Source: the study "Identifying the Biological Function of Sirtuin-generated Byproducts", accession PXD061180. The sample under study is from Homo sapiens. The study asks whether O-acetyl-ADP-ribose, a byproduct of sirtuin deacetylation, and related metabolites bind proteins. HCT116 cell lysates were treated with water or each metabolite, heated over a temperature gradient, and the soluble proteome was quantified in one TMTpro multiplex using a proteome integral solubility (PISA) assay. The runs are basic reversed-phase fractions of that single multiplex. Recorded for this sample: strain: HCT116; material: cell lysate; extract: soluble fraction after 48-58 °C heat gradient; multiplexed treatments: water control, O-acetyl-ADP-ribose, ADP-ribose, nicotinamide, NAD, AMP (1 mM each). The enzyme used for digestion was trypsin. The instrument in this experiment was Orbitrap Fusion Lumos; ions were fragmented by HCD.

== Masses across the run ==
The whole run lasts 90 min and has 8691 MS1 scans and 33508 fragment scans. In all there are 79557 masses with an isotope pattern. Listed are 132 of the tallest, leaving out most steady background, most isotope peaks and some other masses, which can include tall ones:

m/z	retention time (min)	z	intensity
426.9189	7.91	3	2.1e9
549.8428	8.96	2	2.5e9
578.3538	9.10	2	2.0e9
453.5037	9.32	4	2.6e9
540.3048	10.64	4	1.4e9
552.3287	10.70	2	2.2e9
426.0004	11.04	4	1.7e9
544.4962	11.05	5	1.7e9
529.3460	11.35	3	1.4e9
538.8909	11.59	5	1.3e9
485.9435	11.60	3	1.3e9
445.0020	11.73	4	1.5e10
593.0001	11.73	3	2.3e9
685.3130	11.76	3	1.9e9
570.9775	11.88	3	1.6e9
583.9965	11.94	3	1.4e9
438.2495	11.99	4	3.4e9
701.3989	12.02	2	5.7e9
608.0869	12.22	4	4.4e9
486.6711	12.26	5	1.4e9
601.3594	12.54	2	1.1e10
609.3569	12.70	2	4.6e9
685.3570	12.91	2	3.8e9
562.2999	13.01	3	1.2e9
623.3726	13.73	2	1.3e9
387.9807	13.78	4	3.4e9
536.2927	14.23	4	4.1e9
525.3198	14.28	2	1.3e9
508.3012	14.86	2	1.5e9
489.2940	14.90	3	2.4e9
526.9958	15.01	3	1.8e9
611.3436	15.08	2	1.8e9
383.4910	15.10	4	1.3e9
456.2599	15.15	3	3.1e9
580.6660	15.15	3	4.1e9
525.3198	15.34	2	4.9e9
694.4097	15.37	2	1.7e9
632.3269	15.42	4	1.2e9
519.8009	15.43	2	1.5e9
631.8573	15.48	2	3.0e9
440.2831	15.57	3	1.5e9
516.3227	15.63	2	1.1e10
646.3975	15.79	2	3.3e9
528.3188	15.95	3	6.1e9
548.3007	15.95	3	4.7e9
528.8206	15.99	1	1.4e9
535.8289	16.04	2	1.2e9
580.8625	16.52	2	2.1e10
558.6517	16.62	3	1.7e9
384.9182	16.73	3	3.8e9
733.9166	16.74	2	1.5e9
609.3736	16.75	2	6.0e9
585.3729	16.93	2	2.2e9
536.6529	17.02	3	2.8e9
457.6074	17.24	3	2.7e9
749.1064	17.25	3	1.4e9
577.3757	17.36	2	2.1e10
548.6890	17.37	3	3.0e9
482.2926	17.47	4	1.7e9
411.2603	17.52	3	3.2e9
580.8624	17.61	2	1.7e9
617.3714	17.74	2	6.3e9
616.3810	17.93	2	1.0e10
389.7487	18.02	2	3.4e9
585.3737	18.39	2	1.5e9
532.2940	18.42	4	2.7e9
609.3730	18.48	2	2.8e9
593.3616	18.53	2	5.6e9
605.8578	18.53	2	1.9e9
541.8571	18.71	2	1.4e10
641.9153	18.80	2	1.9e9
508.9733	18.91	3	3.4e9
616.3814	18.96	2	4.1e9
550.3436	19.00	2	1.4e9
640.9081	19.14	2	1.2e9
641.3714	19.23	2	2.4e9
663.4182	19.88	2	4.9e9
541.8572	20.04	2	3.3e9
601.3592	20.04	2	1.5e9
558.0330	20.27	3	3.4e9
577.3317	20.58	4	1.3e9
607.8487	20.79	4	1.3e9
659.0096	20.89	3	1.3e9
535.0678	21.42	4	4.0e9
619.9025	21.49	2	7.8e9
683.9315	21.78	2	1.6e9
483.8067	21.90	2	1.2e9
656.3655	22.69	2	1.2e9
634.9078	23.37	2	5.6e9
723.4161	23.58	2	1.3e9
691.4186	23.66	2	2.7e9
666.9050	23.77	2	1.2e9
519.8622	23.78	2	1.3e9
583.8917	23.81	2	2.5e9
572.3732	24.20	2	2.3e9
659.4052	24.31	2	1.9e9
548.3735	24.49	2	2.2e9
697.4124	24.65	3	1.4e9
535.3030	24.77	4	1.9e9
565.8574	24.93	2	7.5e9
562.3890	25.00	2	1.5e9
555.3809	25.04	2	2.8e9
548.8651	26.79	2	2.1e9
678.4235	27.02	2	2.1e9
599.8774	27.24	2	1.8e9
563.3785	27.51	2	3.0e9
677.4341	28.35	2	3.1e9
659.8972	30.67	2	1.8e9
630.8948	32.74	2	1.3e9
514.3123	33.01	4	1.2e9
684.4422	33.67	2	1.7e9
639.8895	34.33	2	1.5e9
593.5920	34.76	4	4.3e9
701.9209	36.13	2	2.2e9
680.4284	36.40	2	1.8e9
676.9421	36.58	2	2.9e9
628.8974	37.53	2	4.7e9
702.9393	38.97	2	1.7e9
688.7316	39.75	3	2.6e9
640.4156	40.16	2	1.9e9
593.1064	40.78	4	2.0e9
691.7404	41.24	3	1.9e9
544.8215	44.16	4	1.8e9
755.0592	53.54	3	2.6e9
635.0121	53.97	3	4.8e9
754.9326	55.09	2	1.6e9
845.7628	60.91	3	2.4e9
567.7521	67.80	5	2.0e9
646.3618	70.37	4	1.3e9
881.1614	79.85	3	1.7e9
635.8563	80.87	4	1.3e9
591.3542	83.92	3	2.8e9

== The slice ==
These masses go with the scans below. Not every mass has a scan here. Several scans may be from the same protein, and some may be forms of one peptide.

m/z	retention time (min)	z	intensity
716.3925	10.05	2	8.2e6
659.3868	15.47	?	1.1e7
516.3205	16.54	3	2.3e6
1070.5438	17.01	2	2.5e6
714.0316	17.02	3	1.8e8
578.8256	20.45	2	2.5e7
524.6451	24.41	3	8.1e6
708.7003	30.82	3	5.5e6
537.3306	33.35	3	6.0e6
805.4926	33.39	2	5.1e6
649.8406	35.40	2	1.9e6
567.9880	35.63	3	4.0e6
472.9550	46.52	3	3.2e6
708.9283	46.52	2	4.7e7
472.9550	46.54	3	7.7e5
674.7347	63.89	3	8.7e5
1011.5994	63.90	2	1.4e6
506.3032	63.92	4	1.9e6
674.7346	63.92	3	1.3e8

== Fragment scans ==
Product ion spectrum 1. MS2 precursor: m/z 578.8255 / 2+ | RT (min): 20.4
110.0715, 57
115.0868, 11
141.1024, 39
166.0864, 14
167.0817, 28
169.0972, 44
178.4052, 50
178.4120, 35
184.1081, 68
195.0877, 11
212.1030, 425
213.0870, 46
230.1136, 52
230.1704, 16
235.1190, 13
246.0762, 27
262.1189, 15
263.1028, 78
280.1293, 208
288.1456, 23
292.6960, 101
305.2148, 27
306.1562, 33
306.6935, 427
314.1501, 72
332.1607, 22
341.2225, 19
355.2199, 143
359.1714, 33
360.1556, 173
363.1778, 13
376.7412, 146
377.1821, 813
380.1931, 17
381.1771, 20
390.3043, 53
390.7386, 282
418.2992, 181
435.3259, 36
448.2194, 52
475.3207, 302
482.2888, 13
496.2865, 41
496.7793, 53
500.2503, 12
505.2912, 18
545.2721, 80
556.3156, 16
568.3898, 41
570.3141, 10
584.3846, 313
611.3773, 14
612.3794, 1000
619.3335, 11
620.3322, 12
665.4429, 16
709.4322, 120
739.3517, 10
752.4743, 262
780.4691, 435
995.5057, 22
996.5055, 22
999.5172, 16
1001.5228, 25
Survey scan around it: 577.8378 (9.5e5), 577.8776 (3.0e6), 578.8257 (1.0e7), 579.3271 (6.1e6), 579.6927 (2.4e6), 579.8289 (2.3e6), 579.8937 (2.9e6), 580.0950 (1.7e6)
Fragment matches:
y1 166.0864
y2 280.1293
y3 377.1821
y4 448.2194
y5 545.2721
y7 739.3517
b1 418.2992
b2 475.3207
b3 612.3794
b4 709.4322
b4++ 355.2199
b5 780.4691
b5++ 390.7386
b7++ 496.2865
y2-H2O 262.1189
y2-NH3 263.1028
y3-H2O 359.1714
y3-NH3 360.1556
a1 390.3043
a3 584.3846
a5 752.4743
p-NH3++ 570.3141
internal PA-CO 141.1024
internal PA 169.0972
internal PN-CO 184.1081
internal GH 195.0877
internal PN 212.1030
internal HP 235.1190
internal HPA 306.1562
internal GHPA 363.1778
internal PAPN 380.1931
Imm-H 110.0715
tag ion 305.2148
Putative peptide: (+304.21)-IGHPAPNF [high, 99%]

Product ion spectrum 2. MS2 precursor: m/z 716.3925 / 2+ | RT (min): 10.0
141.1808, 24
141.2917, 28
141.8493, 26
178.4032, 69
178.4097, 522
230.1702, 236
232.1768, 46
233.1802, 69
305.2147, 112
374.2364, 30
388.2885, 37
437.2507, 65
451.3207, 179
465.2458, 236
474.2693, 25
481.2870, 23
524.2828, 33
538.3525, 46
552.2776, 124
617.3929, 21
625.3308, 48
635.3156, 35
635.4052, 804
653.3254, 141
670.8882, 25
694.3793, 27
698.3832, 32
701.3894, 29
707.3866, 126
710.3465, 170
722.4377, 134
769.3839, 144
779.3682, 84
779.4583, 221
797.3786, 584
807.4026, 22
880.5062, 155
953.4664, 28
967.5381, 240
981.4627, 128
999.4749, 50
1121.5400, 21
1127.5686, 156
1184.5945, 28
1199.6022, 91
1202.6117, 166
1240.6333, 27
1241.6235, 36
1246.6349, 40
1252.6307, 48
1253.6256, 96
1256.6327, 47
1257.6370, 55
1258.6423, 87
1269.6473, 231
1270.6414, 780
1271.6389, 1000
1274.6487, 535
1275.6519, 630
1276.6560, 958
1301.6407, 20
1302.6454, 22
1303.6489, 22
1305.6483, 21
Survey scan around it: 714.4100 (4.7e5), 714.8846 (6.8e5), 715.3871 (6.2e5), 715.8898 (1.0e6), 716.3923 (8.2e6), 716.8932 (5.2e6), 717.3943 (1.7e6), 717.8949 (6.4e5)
Fragment matches:
y1 451.3207
y2 538.3525
y3 635.4052
y4 722.4377
y5 779.4583
y6 880.5062
y7 967.5381
b1 465.2458
b2 552.2776
b3 653.3254
b4 710.3465
b5 797.3786
b7 981.4627
y3-H2O 617.3929
b3-H2O 635.3156
b5-H2O 779.3682
a1 437.2507
a2 524.2828
a3 625.3308
a5 769.3839
a7 953.4664
p-H2O++ 707.3866
tag ion 305.2147
Putative peptide: (+304.21)-C(+57.02)STGSPSK(+304.21) [high, 99%]

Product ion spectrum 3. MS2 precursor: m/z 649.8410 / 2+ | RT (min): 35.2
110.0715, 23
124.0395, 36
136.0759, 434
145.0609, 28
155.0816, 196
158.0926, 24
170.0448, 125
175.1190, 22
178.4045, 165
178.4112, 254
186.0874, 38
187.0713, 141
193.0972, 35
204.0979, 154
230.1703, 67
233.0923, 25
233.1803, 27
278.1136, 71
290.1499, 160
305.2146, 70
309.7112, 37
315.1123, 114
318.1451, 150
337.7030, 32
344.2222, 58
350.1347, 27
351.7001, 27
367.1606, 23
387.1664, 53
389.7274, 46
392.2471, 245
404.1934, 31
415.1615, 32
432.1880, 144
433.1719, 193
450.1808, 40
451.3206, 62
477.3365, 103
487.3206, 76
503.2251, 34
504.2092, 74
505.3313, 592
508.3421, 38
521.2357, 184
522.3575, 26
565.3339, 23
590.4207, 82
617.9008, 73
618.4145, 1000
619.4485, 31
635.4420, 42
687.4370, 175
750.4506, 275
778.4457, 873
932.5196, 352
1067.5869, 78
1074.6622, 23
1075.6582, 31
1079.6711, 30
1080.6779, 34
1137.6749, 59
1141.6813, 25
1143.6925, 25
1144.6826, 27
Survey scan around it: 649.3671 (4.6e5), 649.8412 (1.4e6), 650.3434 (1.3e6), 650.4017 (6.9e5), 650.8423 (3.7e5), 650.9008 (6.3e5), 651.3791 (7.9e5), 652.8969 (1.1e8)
Fragment matches:
y2 204.0979
y3 367.1606
y5 521.2357
b1 392.2471
b2 505.3313
b3 618.4145
b4 778.4457
b6 932.5196
y2-H2O 186.0874
y2-NH3 187.0713
y3-NH3 350.1347
y5-NH3 504.2092
b2-H2O 487.3206
a2 477.3365
a3 590.4207
a4 750.4506
internal PG 155.0816
internal YN 278.1136
internal C(+57.02)PG 315.1123
internal PGY 318.1451
internal PGYN 432.1880
Imm-Y 136.0759
tag ion 305.2146
Putative peptide: (+304.21)-SIIC(+57.02)PGYNA [high, 99%]

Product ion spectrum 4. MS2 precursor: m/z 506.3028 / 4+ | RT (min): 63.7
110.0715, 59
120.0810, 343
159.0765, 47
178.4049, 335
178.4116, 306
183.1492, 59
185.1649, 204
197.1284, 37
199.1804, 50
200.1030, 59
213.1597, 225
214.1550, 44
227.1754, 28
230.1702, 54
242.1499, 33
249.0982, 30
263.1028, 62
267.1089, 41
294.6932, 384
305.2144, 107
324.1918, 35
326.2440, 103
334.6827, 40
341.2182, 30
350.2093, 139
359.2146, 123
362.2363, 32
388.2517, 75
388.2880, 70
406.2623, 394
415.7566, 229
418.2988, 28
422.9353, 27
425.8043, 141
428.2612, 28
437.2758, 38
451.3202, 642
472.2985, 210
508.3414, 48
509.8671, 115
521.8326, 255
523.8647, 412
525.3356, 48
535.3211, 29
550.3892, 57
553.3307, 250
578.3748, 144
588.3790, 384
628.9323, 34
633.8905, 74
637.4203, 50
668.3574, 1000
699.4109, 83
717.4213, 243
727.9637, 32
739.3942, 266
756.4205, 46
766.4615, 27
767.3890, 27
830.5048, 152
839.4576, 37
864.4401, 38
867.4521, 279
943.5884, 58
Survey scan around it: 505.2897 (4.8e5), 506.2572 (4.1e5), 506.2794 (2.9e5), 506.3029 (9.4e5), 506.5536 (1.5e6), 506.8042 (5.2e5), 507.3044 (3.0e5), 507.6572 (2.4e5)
Fragment matches:
y1 451.3202
y2 588.3790
y2++ 294.6932
y3 717.4213
y3++ 359.2146
y4 830.5048
y4++ 415.7566
y5 943.5884
y5++ 472.2985
y6++ 521.8326
y7++ 578.3748
b1 406.2623
b2 553.3307
b3 668.3574
b4 739.3942
b5 867.4521
y3-H2O 699.4109
y3-H2O++ 350.2093
y8-NH3++ 633.8905
b2-H2O 535.3211
a2 525.3356
a5 839.4576
internal IV-CO 185.1649
internal II-CO 199.1804
internal AQ 200.1030
internal IV 213.1597
internal QI-CO 214.1550
internal II 227.1754
internal QI 242.1499
internal EH-H2O 249.0982
internal FD 263.1028
internal EH 267.1089
internal IVI 326.2440
internal QIV 341.2182
Imm-H 110.0715
Imm-F 120.0810
tag ion 305.2144
Putative peptide: (+304.21)-TFDAQIVIIEHK(+304.21) [high, 99%]

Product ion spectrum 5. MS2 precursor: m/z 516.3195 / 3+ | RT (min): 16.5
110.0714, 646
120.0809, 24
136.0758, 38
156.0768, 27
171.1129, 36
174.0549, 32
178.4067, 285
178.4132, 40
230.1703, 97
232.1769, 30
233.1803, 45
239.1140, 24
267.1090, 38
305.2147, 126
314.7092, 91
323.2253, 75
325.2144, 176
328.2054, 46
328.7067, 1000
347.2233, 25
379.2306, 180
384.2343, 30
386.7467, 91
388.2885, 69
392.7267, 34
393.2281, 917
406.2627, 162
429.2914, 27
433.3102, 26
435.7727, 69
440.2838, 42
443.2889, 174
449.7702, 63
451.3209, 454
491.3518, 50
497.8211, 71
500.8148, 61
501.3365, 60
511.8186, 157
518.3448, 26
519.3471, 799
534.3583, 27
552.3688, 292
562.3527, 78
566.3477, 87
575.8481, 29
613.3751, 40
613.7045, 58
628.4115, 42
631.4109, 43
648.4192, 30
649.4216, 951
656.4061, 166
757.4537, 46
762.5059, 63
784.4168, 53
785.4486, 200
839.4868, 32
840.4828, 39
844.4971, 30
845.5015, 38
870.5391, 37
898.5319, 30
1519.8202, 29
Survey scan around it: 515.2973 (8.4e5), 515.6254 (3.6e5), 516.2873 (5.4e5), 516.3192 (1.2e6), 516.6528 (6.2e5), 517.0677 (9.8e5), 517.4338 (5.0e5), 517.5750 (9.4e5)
Fragment matches:
y1 451.3209
y2 552.3688
y3 649.4216
y3++ 325.2144
y4 762.5059
b1 406.2627
b2 519.3471
b3 656.4061
b3++ 328.7067
b4 785.4486
b4++ 393.2281
b5 898.5319
b5++ 449.7702
y1-H2O 433.3102
y2-H2O 534.3583
y3-H2O 631.4109
b2-H2O 501.3365
a2 491.3518
a3 628.4115
a4 757.4537
a5 870.5391
internal HE-CO 239.1140
internal HE 267.1090
Imm-H 110.0714
tag ion 305.2147
Putative peptide: (+304.21)-TIHEIPTK(+304.21) [high, 99%]

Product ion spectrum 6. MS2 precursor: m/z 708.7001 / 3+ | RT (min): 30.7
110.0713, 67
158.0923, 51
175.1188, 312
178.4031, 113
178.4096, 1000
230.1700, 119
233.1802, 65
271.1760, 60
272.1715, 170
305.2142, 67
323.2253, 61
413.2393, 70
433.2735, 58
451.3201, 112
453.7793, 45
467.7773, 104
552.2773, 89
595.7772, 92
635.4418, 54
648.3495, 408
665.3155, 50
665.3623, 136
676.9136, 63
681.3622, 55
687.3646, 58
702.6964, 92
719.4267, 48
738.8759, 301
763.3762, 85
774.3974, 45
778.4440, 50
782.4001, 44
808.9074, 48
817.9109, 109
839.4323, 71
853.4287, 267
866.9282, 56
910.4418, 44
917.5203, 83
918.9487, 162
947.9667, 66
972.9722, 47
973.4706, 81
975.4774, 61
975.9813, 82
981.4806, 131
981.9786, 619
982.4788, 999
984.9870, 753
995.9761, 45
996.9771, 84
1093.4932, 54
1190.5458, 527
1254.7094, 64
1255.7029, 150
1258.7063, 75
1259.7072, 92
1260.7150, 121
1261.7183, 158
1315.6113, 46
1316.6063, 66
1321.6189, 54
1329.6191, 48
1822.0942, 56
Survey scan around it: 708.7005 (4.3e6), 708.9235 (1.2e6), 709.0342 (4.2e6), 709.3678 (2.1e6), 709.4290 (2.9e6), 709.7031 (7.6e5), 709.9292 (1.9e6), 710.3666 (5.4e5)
Fragment matches:
y1 175.1188
y6 648.3495
y7 763.3762
y11 1093.4932
y12 1190.5458
y12++ 595.7772
y16++ 866.9282
b2 552.2773
b3 665.3623
b4 778.4440
b5++ 467.7773
b10++ 681.3622
b11++ 738.8759
b12++ 774.3974
b13++ 817.9109
b14++ 853.4287
b15++ 918.9487
y1-NH3 158.0923
y2-NH3 271.1760
y13-NH3 1329.6191
y13-NH3++ 665.3155
b5-NH3 917.5203
b13-H2O++ 808.9074
b15-NH3++ 910.4418
p-H2O+++ 702.6964
tag ion 305.2142
Putative peptide: (+304.21)-SC(+57.02)ILRPGGSEDASAMLR [high, 99%]

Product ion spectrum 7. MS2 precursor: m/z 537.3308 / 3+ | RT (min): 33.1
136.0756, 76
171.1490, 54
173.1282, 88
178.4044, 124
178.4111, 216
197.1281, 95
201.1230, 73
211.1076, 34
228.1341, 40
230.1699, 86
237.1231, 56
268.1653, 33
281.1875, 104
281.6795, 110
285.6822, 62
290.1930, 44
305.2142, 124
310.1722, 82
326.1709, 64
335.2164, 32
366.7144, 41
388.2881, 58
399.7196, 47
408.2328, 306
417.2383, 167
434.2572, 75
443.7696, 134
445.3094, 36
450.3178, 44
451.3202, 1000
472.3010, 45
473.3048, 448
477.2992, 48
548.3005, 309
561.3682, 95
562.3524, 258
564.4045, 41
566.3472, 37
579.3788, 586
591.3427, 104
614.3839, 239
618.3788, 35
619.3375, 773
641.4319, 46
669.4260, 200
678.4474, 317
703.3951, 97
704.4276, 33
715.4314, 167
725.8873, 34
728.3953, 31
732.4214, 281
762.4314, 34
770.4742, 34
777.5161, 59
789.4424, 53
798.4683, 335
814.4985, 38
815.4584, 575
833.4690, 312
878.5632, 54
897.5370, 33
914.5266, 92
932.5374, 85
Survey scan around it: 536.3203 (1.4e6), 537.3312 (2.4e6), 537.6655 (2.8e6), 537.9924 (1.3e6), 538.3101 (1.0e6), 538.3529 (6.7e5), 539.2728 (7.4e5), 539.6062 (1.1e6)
Fragment matches:
y1 451.3202
y2 579.3788
y2++ 290.1930
y3 678.4474
y4 777.5161
y5 878.5632
b1 434.2572
b2 548.3005
b3 619.3375
b4 732.4214
b5 833.4690
b6 932.5374
y2-H2O 561.3682
y2-NH3 562.3524
y2-NH3++ 281.6795
b5-H2O 815.4584
b6-H2O 914.5266
a3 591.3427
a4 704.4276
internal TV-CO 173.1282
internal TV 201.1230
internal VQ 228.1341
tag ion 305.2142
Putative peptide: (+304.21)-ENALTVVQK(+304.21) [high, 99%]

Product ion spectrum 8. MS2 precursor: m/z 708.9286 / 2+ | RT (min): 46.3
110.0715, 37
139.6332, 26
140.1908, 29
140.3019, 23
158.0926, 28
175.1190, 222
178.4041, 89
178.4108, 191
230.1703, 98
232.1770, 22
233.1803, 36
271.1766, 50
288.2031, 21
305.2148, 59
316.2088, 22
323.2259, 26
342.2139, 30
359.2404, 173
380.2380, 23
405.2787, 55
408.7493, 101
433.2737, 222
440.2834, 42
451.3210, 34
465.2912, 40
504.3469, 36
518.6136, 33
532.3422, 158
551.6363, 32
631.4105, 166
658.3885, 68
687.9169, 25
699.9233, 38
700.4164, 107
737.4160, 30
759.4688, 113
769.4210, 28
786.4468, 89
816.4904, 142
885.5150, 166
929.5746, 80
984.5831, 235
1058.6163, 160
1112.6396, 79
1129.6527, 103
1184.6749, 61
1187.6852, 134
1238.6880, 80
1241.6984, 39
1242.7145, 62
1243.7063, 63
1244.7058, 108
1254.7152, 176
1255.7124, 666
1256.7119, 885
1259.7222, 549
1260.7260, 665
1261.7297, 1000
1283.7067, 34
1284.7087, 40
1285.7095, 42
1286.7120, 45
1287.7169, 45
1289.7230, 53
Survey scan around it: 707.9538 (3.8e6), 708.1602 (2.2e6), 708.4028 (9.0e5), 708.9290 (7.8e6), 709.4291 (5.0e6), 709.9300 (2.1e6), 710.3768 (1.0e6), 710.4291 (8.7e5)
Fragment matches:
y1 175.1190
y2 288.2031
y3 359.2404
y6 658.3885
y7 786.4468
y8 885.5150
y9 984.5831
b1 433.2737
b2 532.3422
b3 631.4105
b4 759.4688
b5 816.4904
b6 929.5746
b7 1058.6163
b8 1129.6527
y1-NH3 158.0926
y2-NH3 271.1766
y3-NH3 342.2139
y7-NH3 769.4210
a1 405.2787
a2 504.3469
p-H2O++ 699.9233
p-NH3++ 700.4164
tag ion 305.2148
Putative peptide: (+304.21)-QVVQGLEALR [high, 99%]

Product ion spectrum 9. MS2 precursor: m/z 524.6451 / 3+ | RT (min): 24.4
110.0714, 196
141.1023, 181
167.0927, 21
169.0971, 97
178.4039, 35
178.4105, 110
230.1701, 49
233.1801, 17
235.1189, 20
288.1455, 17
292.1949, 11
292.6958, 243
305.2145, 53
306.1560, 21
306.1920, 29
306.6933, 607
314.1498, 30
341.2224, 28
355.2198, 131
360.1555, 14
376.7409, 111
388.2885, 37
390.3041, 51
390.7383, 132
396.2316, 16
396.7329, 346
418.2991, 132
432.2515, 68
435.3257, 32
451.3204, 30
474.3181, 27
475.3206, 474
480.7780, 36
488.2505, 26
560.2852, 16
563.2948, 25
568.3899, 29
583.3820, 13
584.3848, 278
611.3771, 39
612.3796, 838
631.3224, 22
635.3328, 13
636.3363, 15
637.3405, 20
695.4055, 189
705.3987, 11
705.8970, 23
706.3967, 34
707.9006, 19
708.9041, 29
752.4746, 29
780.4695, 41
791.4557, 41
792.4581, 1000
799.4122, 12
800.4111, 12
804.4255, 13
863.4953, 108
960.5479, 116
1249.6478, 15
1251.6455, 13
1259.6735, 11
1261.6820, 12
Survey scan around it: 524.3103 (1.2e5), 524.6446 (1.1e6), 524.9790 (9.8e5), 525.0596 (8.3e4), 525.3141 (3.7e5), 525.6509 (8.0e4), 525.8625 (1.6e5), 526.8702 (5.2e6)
Relative to scan 1, this peptide measures about 415.28 Da heavier. Shared peaks include that scan's b1, b2, b3, b4++, b5 and b5++. Shifted by that mass: that scan's y2 to 695.4055 (y3 here), y3 to 792.4581 (y4 here), y4 to 863.4953 (y5 here), y5 to 960.5479 (y6 here).
Fragment matches:
y1 451.3204
y3 695.4055
y4 792.4581
y4++ 396.7329
y5 863.4953
y5++ 432.2515
y6 960.5479
y6++ 480.7780
b1 418.2991
b2 475.3206
b3 612.3796
b3++ 306.6933
b4++ 355.2198
b5 780.4695
b5++ 390.7383
a1 390.3041
a3 584.3848
a5 752.4746
internal PA-CO 141.1023
internal PA 169.0971
internal HP 235.1189
internal HPA 306.1560
Imm-H 110.0714
tag ion 305.2145
Putative peptide: (+304.21)-IGHPAPN(-17.03)FK(+304.21) [medium, 75%]

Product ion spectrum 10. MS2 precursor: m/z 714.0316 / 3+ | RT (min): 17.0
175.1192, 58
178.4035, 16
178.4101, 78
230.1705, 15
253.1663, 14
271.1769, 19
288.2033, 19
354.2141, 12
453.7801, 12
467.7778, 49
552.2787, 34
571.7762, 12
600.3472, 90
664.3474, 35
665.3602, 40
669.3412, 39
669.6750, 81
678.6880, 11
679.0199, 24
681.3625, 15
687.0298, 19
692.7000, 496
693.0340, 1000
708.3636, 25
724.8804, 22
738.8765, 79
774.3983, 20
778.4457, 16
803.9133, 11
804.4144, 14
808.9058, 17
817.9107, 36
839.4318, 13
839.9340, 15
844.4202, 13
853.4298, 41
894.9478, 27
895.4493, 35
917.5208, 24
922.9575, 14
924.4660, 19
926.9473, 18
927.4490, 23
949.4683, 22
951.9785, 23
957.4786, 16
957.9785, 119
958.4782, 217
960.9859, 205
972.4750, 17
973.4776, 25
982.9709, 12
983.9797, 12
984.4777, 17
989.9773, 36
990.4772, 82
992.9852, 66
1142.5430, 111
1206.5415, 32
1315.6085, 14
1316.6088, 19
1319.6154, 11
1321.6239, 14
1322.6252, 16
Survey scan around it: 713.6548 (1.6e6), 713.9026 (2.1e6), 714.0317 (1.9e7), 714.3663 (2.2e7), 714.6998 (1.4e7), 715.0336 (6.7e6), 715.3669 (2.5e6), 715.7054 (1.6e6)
Compared with scan 6, the neutral mass is about 15.99 Da heavier. The peaks in common include that scan's b4, b5++, b10++, b11++, b12++, b13++, b14++ and y1. Moved by the same mass, divided by the ion's charge: scan 6's b15++ to 926.9473, y6 to 664.3474, y12 to 1206.5415.
Fragment matches:
y1 175.1192
y2 288.2033
y6 664.3474
y12 1206.5415
b2 552.2787
b3 665.3602
b4 778.4457
b5++ 467.7778
b10++ 681.3625
b11++ 738.8765
b12++ 774.3983
b13++ 817.9107
b14++ 853.4298
b15++ 926.9473
y2-NH3 271.1769
y6-CH4SO 600.3472
y12-CH4SO 1142.5430
b5-NH3 917.5208
b13-H2O++ 808.9058
b14-H2O++ 844.4202
p-CH4SO+++ 692.7000
p-NH3+++ 708.3636
p-CH4SO+++ iso1 693.0340
b15++ iso1 927.4490
Putative peptide: (+304.21)-SC(+57.02)ILRPGGSEDASAM(+15.99)LR [high, 99%]

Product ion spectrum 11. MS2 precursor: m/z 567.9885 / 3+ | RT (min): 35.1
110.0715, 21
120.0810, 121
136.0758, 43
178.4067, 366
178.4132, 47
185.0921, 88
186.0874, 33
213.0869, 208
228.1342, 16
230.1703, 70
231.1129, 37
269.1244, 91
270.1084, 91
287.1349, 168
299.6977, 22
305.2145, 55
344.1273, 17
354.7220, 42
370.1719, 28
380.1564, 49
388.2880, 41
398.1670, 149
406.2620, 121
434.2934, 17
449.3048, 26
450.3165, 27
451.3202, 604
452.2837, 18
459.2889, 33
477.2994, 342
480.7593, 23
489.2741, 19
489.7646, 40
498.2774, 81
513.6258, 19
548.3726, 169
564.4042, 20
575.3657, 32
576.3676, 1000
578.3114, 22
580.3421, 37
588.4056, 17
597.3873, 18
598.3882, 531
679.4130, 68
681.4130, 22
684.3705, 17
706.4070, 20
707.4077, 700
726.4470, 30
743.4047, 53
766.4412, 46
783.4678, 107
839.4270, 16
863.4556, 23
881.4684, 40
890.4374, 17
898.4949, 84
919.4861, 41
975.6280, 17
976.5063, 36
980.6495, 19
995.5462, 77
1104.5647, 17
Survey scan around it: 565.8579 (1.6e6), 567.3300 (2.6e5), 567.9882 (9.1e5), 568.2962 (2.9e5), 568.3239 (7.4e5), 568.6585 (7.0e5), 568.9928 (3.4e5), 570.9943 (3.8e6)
Fragment matches:
y1 451.3202
y2 598.3882
y2++ 299.6977
y3 726.4470
y4 783.4678
y5 898.4949
y6 995.5462
y6++ 498.2774
b1 406.2620
b2 477.2994
b3 576.3676
b4 707.4077
b6 919.4861
b7 976.5063
b8 1104.5647
y1-NH3 434.2934
y4-NH3 766.4412
y5-NH3 881.4684
y6-H2O++ 489.2741
y6-NH3++ 489.7646
b2-H2O 459.2889
a2 449.3048
a3 548.3726
a4 679.4130
internal PD-CO 185.0921
internal GQ 186.0874
internal PD 213.0869
internal PDG 270.1084
internal MPD 344.1273
internal PDGQ 398.1670
Imm-F 120.0810
tag ion 305.2145
Putative peptide: (+304.21)-TAVMPDGQFK(+304.21) [high, 99%]

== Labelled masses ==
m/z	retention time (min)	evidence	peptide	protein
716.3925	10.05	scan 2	(+304.21)-C(+57.02)STGSPSK(+304.21)	CEP170
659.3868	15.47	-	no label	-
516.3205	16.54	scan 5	(+304.21)-TIHEIPTK(+304.21)	CEP170
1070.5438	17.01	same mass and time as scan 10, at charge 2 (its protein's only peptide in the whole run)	(+304.21)-SC(+57.02)ILRPGGSEDASAM(+15.99)LR	THOP1 (rests on one peptide)
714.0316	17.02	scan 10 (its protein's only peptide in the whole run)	(+304.21)-SC(+57.02)ILRPGGSEDASAM(+15.99)LR	THOP1 (rests on one peptide)
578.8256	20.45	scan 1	(+304.21)-IGHPAPNF	PRDX1
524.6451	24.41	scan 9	(+304.21)-IGHPAPN(-17.03)FK(+304.21) (uncertain)	PRDX1, if the peptide is right
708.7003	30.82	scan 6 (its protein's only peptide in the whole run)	(+304.21)-SC(+57.02)ILRPGGSEDASAMLR	THOP1 (rests on one peptide)
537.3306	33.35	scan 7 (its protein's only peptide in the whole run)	(+304.21)-ENALTVVQK(+304.21)	LCOR (rests on one peptide)
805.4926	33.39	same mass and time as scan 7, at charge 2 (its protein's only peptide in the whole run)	(+304.21)-ENALTVVQK(+304.21)	LCOR (rests on one peptide)
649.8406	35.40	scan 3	(+304.21)-SIIC(+57.02)PGYNA	GSPT1 (or a close relative)
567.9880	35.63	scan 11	(+304.21)-TAVMPDGQFK(+304.21)	PRDX1
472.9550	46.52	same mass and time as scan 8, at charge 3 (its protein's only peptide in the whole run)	(+304.21)-QVVQGLEALR	KLC3 (rests on one peptide)
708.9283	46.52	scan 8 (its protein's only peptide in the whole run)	(+304.21)-QVVQGLEALR	KLC3 (rests on one peptide)
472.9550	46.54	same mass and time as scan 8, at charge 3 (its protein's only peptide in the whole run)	(+304.21)-QVVQGLEALR	KLC3 (rests on one peptide)
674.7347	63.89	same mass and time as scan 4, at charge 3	(+304.21)-TFDAQIVIIEHK(+304.21)	GSPT1
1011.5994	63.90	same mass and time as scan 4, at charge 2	(+304.21)-TFDAQIVIIEHK(+304.21)	GSPT1
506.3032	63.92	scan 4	(+304.21)-TFDAQIVIIEHK(+304.21)	GSPT1
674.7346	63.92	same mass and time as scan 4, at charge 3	(+304.21)-TFDAQIVIIEHK(+304.21)	GSPT1

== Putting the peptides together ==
- Scans 1 and 11: 2 peptides of Peroxiredoxin-1 (PRDX1, Q06830). These scans cover residues 8-15 and 18-27 of its 199 residues. Scan 9 may belong here too.
- Scans 2 and 5: 2 peptides of Centrosomal protein of 170 kDa (CEP170, Q5SW79). These scans cover residues 258-265 and 967-974 of its 1584 residues.
- Scans 3 and 4: 2 peptides of Eukaryotic peptide chain release factor GTP-binding subunit ERF3A (GSPT1, P15170). These scans cover residues 392-412 of its 499 residues. 1 of the peptides could also come from a close relative.